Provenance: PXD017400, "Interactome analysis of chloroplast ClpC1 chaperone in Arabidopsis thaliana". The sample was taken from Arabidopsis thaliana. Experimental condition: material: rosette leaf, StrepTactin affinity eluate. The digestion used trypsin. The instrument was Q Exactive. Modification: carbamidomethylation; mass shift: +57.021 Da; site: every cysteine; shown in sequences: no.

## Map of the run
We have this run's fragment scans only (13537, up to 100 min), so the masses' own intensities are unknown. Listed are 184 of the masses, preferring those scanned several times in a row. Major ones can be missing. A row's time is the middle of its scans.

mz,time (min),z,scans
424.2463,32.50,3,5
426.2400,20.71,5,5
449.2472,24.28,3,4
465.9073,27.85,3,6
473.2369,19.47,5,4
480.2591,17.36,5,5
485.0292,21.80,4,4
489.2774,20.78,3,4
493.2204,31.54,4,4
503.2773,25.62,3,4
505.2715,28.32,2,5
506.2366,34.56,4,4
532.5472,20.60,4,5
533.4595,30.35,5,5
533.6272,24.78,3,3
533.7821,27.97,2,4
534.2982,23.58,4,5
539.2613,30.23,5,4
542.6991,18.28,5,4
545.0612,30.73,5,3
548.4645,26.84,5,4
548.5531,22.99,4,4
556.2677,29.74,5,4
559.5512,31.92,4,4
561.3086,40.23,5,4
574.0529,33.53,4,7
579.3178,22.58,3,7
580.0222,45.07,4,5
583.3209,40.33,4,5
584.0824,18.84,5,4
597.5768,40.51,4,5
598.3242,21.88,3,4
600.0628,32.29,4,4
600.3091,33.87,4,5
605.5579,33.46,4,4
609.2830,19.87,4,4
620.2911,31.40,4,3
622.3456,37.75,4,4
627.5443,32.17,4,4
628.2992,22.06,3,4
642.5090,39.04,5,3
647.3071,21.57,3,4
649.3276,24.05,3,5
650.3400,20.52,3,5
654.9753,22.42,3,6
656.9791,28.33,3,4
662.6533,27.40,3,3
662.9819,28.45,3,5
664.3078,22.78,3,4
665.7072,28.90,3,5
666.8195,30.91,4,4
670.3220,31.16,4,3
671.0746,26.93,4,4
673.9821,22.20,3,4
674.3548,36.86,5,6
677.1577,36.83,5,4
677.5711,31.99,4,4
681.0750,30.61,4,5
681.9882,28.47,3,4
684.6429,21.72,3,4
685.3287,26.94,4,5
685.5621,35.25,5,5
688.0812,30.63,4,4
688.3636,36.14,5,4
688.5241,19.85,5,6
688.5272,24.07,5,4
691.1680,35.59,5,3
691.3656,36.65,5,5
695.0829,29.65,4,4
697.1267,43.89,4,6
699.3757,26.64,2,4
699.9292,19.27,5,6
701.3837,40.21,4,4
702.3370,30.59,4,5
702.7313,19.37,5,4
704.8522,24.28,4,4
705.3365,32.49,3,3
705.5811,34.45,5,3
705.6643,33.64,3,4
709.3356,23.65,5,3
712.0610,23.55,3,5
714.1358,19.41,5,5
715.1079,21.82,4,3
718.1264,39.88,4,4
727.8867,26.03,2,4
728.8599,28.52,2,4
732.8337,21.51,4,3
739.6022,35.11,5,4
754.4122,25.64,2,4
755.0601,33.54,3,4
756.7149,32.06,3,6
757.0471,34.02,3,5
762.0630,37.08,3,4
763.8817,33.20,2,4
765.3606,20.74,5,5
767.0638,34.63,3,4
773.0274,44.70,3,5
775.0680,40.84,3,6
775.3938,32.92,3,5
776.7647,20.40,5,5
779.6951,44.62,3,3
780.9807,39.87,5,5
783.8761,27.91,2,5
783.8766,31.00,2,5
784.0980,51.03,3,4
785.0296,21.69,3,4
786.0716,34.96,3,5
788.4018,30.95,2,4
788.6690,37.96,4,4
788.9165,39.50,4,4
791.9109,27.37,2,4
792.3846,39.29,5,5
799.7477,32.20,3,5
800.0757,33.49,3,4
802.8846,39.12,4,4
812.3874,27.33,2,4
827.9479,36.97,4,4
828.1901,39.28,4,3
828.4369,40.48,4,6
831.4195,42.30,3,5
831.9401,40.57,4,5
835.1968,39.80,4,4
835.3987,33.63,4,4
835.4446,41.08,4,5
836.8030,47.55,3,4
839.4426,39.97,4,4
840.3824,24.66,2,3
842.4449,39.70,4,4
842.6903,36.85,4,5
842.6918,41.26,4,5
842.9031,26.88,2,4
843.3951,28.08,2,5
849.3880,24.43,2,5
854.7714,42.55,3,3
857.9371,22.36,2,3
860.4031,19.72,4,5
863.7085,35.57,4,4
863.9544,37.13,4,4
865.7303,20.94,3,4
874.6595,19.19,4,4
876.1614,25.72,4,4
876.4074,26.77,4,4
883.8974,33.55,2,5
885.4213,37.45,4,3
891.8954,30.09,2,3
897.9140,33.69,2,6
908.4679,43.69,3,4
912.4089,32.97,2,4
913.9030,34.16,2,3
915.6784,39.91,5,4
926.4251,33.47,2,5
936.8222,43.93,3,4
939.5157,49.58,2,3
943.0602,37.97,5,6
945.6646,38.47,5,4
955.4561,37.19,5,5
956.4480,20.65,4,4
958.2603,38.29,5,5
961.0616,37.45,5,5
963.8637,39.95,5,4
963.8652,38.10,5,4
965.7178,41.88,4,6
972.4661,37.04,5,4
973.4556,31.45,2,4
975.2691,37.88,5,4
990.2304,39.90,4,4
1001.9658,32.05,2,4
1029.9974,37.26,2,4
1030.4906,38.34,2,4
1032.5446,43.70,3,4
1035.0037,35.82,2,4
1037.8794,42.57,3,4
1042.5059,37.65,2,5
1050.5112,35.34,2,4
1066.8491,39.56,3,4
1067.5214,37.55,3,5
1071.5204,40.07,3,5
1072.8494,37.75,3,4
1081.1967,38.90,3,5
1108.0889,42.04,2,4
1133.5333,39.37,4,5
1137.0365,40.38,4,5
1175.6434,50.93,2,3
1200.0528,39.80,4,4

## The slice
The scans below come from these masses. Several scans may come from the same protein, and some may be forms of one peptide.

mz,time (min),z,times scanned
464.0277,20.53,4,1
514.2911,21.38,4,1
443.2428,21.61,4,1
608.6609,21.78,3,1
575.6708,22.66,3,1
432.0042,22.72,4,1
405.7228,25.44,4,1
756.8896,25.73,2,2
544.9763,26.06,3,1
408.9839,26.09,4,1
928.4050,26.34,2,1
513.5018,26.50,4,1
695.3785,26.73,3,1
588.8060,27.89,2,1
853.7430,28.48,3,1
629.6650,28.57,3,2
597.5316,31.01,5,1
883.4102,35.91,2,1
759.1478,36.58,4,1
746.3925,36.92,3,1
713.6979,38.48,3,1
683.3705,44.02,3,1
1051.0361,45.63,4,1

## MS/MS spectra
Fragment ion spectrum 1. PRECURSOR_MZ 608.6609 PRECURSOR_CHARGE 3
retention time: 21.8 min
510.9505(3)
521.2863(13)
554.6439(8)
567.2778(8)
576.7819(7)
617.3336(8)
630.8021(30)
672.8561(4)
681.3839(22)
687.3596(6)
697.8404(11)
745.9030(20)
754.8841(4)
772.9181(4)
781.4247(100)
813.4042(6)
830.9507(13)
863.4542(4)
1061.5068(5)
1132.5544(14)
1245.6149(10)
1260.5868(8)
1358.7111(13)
Potential peptides:
1. YVAEKYRSQGPDLLGK (highly likely)
Protein: Glutathione S-transferase F9 (GSTF9, O80852)
Assignments: 781.42 [y14++], 681.38 [y12++], 745.90 [y13++], 521.29 [y14+++], 830.95 [y15++], 697.84 [b12++], 617.33 [y11++], 772.92 [y14-NH3++]

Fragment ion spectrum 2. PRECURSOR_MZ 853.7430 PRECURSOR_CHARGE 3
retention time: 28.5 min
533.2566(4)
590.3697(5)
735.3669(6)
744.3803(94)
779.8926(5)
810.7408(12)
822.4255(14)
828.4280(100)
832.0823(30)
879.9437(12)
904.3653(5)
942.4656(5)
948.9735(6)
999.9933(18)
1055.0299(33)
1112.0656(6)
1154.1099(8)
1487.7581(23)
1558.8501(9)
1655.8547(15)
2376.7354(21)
Potential peptides:
1. TTDGWDDLPAPSGGGGGGGGSAVSSKLR (about even)
Protein: PB1 domain-containing protein (AN1_LOCUS7164, A0A654EQW2), if the peptide is right
Assignments: 828.43 [y20++], 744.38 [y18++], 1487.76 [y18+], 999.99 [y23++], 1655.85 [y20+], 735.37 [y18-H2O++], 779.89 [y19++], 590.37 [y5+], 942.47 [y22++], 904.37 [b8+]

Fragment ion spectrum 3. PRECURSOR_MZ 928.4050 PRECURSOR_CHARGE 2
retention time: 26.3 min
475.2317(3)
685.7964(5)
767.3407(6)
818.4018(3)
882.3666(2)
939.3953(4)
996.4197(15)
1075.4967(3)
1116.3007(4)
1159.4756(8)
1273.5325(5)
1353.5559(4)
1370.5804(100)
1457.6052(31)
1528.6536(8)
Potential peptides:
1. VNNASPNYGGDYEWNR (almost certain)
Protein: Single-stranded DNA-binding protein WHY1, chloroplastic (WHY1, Q9M9S3)
Assignments: 1370.58 [y11+], 1457.61 [y12+], 996.42 [y8+], 1159.48 [y9+], 1528.65 [y13+], 767.34 [y5+], 1273.53 [y10+], 685.80 [y11++], 1353.56 [y11-NH3+], 939.40 [y7+], 882.37 [y6+]

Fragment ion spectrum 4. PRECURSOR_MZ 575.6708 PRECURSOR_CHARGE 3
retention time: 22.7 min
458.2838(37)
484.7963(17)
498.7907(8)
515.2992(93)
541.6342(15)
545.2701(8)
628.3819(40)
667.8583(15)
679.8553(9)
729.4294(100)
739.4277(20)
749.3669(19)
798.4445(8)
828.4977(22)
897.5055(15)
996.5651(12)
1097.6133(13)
Potential peptides:
1. TKEPKVDVVTLGPSVR (highly likely)
Protein: Small ribosomal subunit protein uS11z (RPS14A, Q9SIH0)
Assignments: 729.43 [y7+], 515.30 [y5+], 628.38 [y6+], 828.50 [y8+], 739.43 [y14-H2O++], 897.51 [b8+], 1097.61 [b10+], 996.57 [b9+], 798.44 [b7+], 498.79 [b9++]

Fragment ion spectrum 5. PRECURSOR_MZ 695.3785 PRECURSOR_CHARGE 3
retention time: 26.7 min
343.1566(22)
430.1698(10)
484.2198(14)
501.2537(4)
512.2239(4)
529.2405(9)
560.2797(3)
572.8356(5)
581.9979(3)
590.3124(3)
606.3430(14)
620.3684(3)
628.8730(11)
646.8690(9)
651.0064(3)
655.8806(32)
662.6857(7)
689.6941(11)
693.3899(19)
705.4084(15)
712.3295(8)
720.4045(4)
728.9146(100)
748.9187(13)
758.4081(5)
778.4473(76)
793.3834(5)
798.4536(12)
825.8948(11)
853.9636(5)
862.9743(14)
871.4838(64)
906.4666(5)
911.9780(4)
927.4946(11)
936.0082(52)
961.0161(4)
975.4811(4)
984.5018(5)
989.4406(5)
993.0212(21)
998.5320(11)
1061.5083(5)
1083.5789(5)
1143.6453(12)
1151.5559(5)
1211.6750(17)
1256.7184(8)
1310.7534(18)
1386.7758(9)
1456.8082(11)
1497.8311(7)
Potential peptides:
1. VNEWVAEITKRPASEKVQ (almost certain)
Protein: Glutathione S-transferase F2 (GSTF2, P46422)
Assignments: 728.91 [y13++], 778.45 [y14++], 871.48 [y15++], 936.01 [y16++], 343.16 [b3+], 993.02 [y17++], 693.39 [y12++], 862.97 [y15-NH3++], 1143.65 [y10+], 927.49 [y16-NH3++], 1456.81 [y13+], 628.87 [y11++], 689.69 [precursor-NH3+++], 430.17 [internal-NEW], 529.24 [b4+], 1256.72 [y11+], 984.50 [y17-NH3++], 758.41 [y7+], 961.02 [b17-NH3++], 720.40 [y13-NH3++], 512.22 [b4-NH3+], 620.37 [y11-NH3++], 590.31 [y5+]

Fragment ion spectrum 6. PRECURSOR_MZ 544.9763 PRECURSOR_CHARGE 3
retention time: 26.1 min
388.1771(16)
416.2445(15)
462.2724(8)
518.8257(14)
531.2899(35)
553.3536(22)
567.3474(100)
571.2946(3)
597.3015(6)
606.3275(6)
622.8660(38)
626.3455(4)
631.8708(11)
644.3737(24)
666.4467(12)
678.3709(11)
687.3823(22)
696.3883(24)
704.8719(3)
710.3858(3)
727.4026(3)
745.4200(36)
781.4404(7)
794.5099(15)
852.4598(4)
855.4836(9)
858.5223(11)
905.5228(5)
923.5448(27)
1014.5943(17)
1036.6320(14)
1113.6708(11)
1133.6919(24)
Potential peptides:
1. AGLEEPLEQIHKIR (almost certain)
Protein: Small ribosomal subunit protein uS10z/uS10x (RPS20A, P49200)
Assignments: 567.35 [y9++], 622.87 [y10-H2O++], 923.54 [y7+], 1133.69 [y9+], 696.39 [y11++], 553.35 [y4+], 687.38 [y11-H2O++], 794.51 [y6+], 518.83 [y8++], 1036.63 [y8+], 666.45 [y5+], 631.87 [y10++], 462.27 [y7++], 781.44 [y13++], 597.30 [b6+], 905.52 [y7-H2O+], 710.39 [b7+]

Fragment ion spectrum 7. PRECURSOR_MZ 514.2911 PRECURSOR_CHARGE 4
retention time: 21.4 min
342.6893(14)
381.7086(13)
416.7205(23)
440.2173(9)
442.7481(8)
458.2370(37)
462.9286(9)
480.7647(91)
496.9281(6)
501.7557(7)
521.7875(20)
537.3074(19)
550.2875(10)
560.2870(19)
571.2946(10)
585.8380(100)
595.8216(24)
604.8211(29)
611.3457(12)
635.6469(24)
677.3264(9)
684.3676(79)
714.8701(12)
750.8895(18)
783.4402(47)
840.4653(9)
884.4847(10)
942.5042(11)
Potential peptides:
1. IGRIEDVTPIPTDSTRRK (highly likely)
Protein: Small ribosomal subunit protein uS11z (RPS14A, Q9SIH0) (or a close relative)
Assignments: 585.84 [y10++], 480.76 [y8++], 684.37 [b6+], 783.44 [b7+], 537.31 [y9++], 342.69 [b6++], 381.71 [y6++], 942.50 [y16++], 884.48 [b8+], 442.75 [b8++]

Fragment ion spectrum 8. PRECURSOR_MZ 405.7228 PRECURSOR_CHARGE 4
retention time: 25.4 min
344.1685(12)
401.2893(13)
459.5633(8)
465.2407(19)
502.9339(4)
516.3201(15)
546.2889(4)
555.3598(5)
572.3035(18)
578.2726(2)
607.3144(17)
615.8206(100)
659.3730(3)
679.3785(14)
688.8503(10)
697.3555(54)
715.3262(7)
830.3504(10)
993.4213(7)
Potential peptides:
1. LLYSGRNHYDLLR (almost certain)
Protein: OVARIAN TUMOR DOMAIN-containing deubiquitinating enzyme 3 (OTU3, Q8GYW0)
Assignments: 615.82 [y10++], 697.36 [y11++], 465.24 [y11+++], 572.30 [y9++], 607.31 [y10-NH3++], 516.32 [y4+], 679.38 [y5+], 401.29 [y3+], 688.85 [y11-NH3++], 502.93 [y12+++]

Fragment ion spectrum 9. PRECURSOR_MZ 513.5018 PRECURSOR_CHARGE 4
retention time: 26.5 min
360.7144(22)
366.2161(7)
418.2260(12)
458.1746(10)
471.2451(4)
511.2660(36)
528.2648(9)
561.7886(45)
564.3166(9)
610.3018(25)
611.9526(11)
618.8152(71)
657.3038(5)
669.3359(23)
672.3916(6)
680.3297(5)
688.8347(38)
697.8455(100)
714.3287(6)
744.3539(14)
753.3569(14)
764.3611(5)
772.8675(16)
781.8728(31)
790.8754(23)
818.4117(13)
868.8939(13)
Potential peptides:
1. K(+14.02)APCGEGTNTWDRFELR (highly likely)
Protein: Small ribosomal subunit protein uS10z/uS10x (RPS20A, P49200) (or a close relative)
Assignments: 697.85 [y11++], 618.82 [y9++], 561.79 [y8++], 688.83 [y11-H2O++], 511.27 [y7++], 781.87 [y13-H2O++], 610.30 [y9-NH3++], 669.34 [y10++], 790.88 [y13++], 360.71 [y5++], 753.36 [y12-H2O++], 818.41 [y6-NH3+], 418.23 [y6++], 528.26 [b5+], 564.32 [y4+], 714.33 [b7+], 657.30 [b6+], 471.25 [b4+]

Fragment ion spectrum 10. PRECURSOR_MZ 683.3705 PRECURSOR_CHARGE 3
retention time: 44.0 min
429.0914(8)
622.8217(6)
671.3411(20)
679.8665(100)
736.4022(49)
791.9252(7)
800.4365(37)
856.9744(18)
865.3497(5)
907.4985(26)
Potential peptides:
1. AYTLQLPPLWSGRFWGR (highly likely)
Protein: Thaumatin-like protein (AXX17_At1g67870, A0A178W659)
Assignments: 679.87 [y11++], 736.40 [y12++], 800.44 [y13++], 907.50 [y15++], 671.34 [y11-NH3++], 856.97 [y14++], 791.93 [y13-NH3++], 622.82 [y10-NH3++]

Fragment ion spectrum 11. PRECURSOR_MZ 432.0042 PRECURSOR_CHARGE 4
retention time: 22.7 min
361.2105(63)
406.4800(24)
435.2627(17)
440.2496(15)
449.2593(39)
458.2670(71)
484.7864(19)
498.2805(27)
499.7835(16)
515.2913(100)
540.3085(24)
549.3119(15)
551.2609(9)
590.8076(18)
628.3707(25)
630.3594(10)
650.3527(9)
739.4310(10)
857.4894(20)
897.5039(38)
Same neutral mass as scan 4, in a different charge state and at about the same time. The peaks in common include that scan's b8+, y5+ and y6+.
Potential peptides:
1. TKEPKVDVVTLGPSVR (highly likely)
Protein: Small ribosomal subunit protein uS11z (RPS14A, Q9SIH0)
Assignments: 515.29 [y5+], 458.27 [y4+], 449.26 [b8++], 897.50 [b8+], 628.37 [y6+], 540.31 [b10-H2O++], 440.25 [b8-H2O++], 549.31 [b10++], 739.43 [y14-H2O++]

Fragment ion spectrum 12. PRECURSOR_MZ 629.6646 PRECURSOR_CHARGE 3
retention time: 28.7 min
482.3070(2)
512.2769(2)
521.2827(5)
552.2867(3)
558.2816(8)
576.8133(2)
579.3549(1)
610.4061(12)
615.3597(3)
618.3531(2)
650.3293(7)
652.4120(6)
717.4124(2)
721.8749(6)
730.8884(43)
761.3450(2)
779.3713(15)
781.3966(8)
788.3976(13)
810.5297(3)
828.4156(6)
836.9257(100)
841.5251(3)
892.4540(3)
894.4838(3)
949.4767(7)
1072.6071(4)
Potential peptides:
1. TLPDQRNLGIEEQFAR (almost certain)
Protein: PB1 domain-containing protein (AN1_LOCUS7164, A0A654EQW2)
Assignments: 836.93 [y14++], 730.89 [y12++], 779.37 [y6+], 788.40 [y13++], 650.33 [y5+], 949.48 [y8+], 721.87 [y12-H2O++], 828.42 [y14-NH3++], 521.28 [y4+], 892.45 [y7+]

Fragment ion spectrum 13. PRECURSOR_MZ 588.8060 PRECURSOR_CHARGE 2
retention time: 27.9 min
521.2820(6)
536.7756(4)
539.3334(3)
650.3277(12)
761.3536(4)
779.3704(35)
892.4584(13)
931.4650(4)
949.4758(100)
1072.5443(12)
Against scan 12, the neutral mass is about 710.37 Da lighter. Shared peaks include scan 12's y4+, y5+, y6+, y7+ and y8+.
Potential peptides:
1. NLGIEEQFAR (almost certain)
Protein: PB1 domain-containing protein (AN1_LOCUS7164, A0A654EQW2)
Assignments: 949.48 [y8+], 779.37 [y6+], 892.46 [y7+], 650.33 [y5+], 521.28 [y4+], 761.35 [y6-H2O+], 931.47 [b8+]

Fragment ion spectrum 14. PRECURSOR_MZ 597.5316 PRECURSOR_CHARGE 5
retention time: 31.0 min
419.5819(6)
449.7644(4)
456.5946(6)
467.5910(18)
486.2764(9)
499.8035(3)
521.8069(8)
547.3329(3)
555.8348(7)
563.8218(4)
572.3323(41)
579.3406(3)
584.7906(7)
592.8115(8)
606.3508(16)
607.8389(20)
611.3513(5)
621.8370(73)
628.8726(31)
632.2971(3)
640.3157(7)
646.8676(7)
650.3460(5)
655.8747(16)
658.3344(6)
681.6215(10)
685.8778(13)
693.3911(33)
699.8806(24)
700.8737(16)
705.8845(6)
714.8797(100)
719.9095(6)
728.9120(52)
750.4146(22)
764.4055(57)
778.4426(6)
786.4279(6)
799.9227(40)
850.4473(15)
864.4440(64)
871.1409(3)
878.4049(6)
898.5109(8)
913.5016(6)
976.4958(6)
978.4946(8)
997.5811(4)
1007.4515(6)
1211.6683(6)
Compared with scan 5, the neutral mass is about 899.51 Da heavier. The peaks in common include that scan's y11++, y12++, y13++ and y14++.
Potential peptides:
1. LFTERPRVNEWVAEITKRPASEKVQ (highly likely)
Protein: Glutathione S-transferase F2 (GSTF2, P46422)
Assignments: 714.88 [b11++], 621.84 [b10++], 864.44 [b14++], 764.41 [b12++], 728.91 [y13++], 572.33 [y10++], 799.92 [b13++], 693.39 [y12++], 628.87 [y11++], 486.28 [y13+++], 521.81 [y9++], 778.44 [y14++], 913.50 [b23+++], 719.91 [y13-H2O++], 419.58 [y11+++], 563.82 [y10-NH3++]

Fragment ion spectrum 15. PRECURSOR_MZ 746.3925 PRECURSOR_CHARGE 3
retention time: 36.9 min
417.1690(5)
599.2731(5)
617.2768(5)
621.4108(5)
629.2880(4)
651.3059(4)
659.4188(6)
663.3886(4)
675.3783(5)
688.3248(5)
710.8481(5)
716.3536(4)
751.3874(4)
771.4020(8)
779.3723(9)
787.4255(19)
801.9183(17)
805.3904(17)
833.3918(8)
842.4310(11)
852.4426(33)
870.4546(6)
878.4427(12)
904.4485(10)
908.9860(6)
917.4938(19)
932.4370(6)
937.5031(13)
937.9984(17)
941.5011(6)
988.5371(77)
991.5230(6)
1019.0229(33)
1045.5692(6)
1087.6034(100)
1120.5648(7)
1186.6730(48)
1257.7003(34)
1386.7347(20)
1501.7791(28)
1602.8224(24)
Potential peptides:
1. SIYGLTTDEAVVAEEEAKLAK (almost certain)
Protein: Glutathione S-transferase F2 (GSTF2, P46422)
Assignments: 1087.60 [y10+], 988.54 [y9+], 1186.67 [y11+], 1257.70 [y12+], 1019.02 [y19++], 852.44 [y16++], 1501.78 [y14+], 1602.82 [y15+], 1386.73 [y13+], 917.49 [y8+], 938.00 [y18++ isotope], 801.92 [y15++], 937.50 [y18++], 833.39 [b8-H2O+], 908.99 [y17++], 659.42 [y6+], 751.39 [y14++]

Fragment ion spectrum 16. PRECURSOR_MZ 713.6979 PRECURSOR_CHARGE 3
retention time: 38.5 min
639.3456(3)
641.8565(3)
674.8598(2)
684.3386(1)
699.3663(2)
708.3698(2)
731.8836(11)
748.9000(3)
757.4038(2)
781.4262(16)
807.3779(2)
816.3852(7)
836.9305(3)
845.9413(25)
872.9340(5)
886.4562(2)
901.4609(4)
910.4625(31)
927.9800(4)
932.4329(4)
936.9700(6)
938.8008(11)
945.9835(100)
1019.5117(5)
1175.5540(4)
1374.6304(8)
Potential peptides:
1. TFAEEVNAAFRDAAEKELK (highly likely)
Protein: Glyceraldehyde-3-phosphate dehydrogenase GAPA2, chloroplastic (GAPA2, Q9LPW0)
Assignments: 945.98 [y17++], 910.46 [y16++], 845.94 [y15++], 781.43 [y14++], 731.88 [y13++], 936.97 [y17-H2O++], 1019.51 [y18++], 901.46 [y16-H2O++], 836.93 [y15-H2O++], 639.35 [y11++], 886.46 [y8-NH3+], 674.86 [y12++]

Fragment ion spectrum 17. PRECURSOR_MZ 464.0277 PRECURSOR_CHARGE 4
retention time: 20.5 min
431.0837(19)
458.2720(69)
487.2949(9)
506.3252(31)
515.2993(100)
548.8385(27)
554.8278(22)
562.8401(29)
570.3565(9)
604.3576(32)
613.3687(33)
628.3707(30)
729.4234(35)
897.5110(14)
Relative to scan 4, the neutral mass is about 128.09 Da heavier. The peaks in common include scan 4's y5+, y6+ and y7+. Moved by the same mass, divided by the ion's charge: that scan's b9++ to 562.84 (b10++ here).
Potential peptides:
1. KTKEPKVDVVTLGPSVR (highly likely)
Protein: Small ribosomal subunit protein uS11z (RPS14A, Q9SIH0)
Assignments: 515.30 [y5+], 458.27 [y4+], 729.42 [y7+], 613.37 [b11++], 604.36 [b11-H2O++], 628.37 [y6+], 562.84 [b10++], 487.29 [b4+]

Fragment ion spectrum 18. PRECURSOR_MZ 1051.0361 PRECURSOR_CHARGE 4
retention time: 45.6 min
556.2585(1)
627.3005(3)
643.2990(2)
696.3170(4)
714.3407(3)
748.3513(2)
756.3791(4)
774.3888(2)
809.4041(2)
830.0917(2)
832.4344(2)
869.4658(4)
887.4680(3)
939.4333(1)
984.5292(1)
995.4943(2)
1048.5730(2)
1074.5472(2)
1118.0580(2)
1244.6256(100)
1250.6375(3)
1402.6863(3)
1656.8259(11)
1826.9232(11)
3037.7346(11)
Potential peptides:
1. SLTETELLPITEADSIPSASGVYAVYDKSDELQFVGISR (about even)
Protein: Bifunctional monothiol glutaredoxin-S16, chloroplastic (GRXS16, Q8H7F6), if the peptide is right
Assignments: 1244.63 [y23++], 1656.83 [y14+], 1826.92 [y16+], 756.38 [b7-H2O+], 869.47 [b8-H2O+], 887.47 [b8+], 627.30 [internal-PITEAD], 1250.64 [y11+], 774.39 [b7+], 830.09 [y23+++], 643.30 [b6-H2O+], 1048.57 [y9+], 995.49 [y17++], 984.53 [b9+]

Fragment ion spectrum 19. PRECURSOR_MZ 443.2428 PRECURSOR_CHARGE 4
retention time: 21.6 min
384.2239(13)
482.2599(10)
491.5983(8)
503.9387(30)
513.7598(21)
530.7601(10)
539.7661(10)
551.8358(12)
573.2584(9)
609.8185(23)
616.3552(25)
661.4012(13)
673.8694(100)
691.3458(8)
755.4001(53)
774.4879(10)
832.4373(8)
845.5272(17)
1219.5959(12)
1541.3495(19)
Potential peptides:
1. FIYDEEKALEKTRK (almost certain)
Protein: hypothetical protein (AT9943_LOCUS3095, A0A7G2DYR0)
Assignments: 673.87 [y11++], 755.40 [y12++], 503.94 [y12+++], 616.36 [y10++], 845.53 [y7+], 661.40 [y5+], 551.84 [y9++], 774.49 [y6+]

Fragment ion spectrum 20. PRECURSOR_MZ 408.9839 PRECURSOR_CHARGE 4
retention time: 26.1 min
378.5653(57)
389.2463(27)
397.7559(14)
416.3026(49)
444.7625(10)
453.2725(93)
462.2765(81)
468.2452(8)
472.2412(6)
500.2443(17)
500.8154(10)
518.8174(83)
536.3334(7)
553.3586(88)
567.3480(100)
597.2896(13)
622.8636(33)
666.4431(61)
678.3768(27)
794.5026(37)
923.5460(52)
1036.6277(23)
Same neutral mass as scan 6, at another charge and at about the same time. Shared peaks include that scan's y4+, y5+, y6+, y7+, y7++, y8+, y8++ and y9++.
Potential peptides:
1. AGLEEPLEQIHKIR (almost certain)
Protein: Small ribosomal subunit protein uS10z/uS10x (RPS20A, P49200)
Assignments: 567.35 [y9++], 453.27 [y7-H2O++], 553.36 [y4+], 518.82 [y8++], 462.28 [y7++], 666.44 [y5+], 378.57 [y9+++], 923.55 [y7+], 416.30 [y3+], 794.50 [y6+], 622.86 [y10-H2O++], 389.25 [y6-NH3++], 1036.63 [y8+], 397.76 [y6++], 597.29 [b6+], 468.25 [internal-PLEQ], 536.33 [y4-NH3+]

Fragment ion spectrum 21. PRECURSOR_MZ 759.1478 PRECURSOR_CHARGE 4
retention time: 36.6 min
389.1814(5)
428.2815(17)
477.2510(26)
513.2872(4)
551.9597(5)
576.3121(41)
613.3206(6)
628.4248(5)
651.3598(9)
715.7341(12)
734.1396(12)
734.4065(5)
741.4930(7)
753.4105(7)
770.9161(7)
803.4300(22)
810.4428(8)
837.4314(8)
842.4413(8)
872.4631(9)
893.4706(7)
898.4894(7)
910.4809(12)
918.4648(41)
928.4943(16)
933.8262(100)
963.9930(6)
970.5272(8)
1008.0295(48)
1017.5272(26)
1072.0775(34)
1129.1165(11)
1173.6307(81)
Potential peptides:
1. SFADNATALKTQLDQQKGVVDNLVSNTR (highly likely)
Protein: Membrane-associated protein VIPP1, chloroplastic (VIPP1, O80796)
Assignments: 933.83 [y26+++], 1173.63 [y11+], 1008.03 [y18++], 918.46 [y8+], 576.31 [y5+], 1072.08 [y19++], 1017.53 [y9+], 477.25 [y4+], 803.43 [y7+], 651.36 [y12++], 770.92 [y14-NH3++], 893.47 [y16++]

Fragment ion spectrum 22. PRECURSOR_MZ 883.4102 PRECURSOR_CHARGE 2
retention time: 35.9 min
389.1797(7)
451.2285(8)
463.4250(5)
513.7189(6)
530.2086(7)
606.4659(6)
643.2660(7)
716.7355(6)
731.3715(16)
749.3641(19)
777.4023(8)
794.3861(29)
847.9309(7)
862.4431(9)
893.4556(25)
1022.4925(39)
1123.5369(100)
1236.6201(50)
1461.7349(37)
Potential peptides:
1. (+42.01)-M(+15.99)DPQLTEVSQQFER (almost certain)
Protein: 26S proteasome non-ATPase regulatory subunit 8 homolog A (RPN12A, Q9SGW3)
Assignments: 1123.54 [y9+], 1236.62 [y10+], 1022.49 [y8+], 1461.73 [y12+], 794.39 [y6+], 893.46 [y7+], 731.37 [y12++], 451.23 [y3+], 643.27 [b5+]

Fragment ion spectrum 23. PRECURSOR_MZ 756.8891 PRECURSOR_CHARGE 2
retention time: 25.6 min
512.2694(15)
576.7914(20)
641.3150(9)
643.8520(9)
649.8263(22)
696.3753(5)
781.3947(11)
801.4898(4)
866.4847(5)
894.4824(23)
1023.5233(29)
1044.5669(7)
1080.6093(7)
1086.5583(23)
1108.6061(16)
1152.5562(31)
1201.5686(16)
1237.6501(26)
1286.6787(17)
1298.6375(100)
Potential peptides:
1. TLPDQRNLGIEEQ (highly likely)
Protein: PB1 domain-containing protein (AN1_LOCUS7164, A0A654EQW2)
Assignments: 1298.64 [y11+], 1237.65 [b11+], 1086.56 [y9+], 649.83 [y11++], 1108.61 [b10+], 1201.57 [y10+], 641.32 [y11-NH3++], 1080.61 [a10+]

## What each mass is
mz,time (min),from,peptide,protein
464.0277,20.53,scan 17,KTKEPKVDVVTLGPSVR,RPS14A
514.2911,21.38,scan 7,IGRIEDVTPIPTDSTRRK,RPS14A (or a close relative)
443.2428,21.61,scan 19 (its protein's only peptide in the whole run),FIYDEEKALEKTRK,hypothetical protein (A0A7G2DYR0) (rests on one peptide)
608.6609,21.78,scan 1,YVAEKYRSQGPDLLGK,GSTF9
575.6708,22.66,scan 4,TKEPKVDVVTLGPSVR,RPS14A
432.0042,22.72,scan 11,TKEPKVDVVTLGPSVR,RPS14A
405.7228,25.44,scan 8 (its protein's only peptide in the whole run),LLYSGRNHYDLLR,OTU3 (rests on one peptide)
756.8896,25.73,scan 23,TLPDQRNLGIEEQ,PB1 domain-containing protein (A0A654EQW2)
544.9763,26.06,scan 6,AGLEEPLEQIHKIR,RPS20A
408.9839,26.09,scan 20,AGLEEPLEQIHKIR,RPS20A
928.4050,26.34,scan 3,VNNASPNYGGDYEWNR,WHY1
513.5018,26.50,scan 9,K(+14.02)APCGEGTNTWDRFELR,RPS20A (or a close relative)
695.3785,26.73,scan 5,VNEWVAEITKRPASEKVQ,GSTF2
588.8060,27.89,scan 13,NLGIEEQFAR,PB1 domain-containing protein (A0A654EQW2)
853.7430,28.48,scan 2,TTDGWDDLPAPSGGGGGGGGSAVSSKLR (uncertain),"PB1 domain-containing protein (A0A654EQW2), if the peptide is right"
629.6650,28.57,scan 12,TLPDQRNLGIEEQFAR,PB1 domain-containing protein (A0A654EQW2)
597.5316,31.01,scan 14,LFTERPRVNEWVAEITKRPASEKVQ,GSTF2
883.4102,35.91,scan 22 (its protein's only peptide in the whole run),(+42.01)-M(+15.99)DPQLTEVSQQFER,RPN12A (rests on one peptide)
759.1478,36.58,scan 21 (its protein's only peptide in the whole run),SFADNATALKTQLDQQKGVVDNLVSNTR,VIPP1 (rests on one peptide)
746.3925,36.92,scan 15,SIYGLTTDEAVVAEEEAKLAK,GSTF2
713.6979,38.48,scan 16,TFAEEVNAAFRDAAEKELK,GAPA2
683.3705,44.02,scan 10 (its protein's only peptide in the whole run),AYTLQLPPLWSGRFWGR,Thaumatin-like protein (A0A178W659) (rests on one peptide)
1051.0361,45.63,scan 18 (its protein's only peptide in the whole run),SLTETELLPITEADSIPSASGVYAVYDKSDELQFVGISR (uncertain),"GRXS16, if the peptide is right (rests on one peptide)"

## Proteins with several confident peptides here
- Scans 4, 7, 11 and 17: 3 peptides of Small ribosomal subunit protein uS11z (RPS14A, Q9SIH0). These scans cover residues 5-21 and 125-142 of its 150 residues. 1 of the peptides could also come from a close relative.
- Scans 5, 14 and 15: 3 peptides of Glutathione S-transferase F2 (GSTF2, P46422). These scans cover residues 126-146 and 188-212 of its 212 residues.
- Scans 6, 9 and 20: 2 peptides of Small ribosomal subunit protein uS10z/uS10x (RPS20A, P49200). These scans cover residues 13-26 and 72-88 of its 124 residues. 1 of the peptides could also come from a close relative.
- Scans 12, 13 and 23: 3 peptides of PB1 domain-containing protein (AN1_LOCUS7164, A0A654EQW2). These scans cover residues 318-333 of its 720 residues. Scan 2 may belong here too.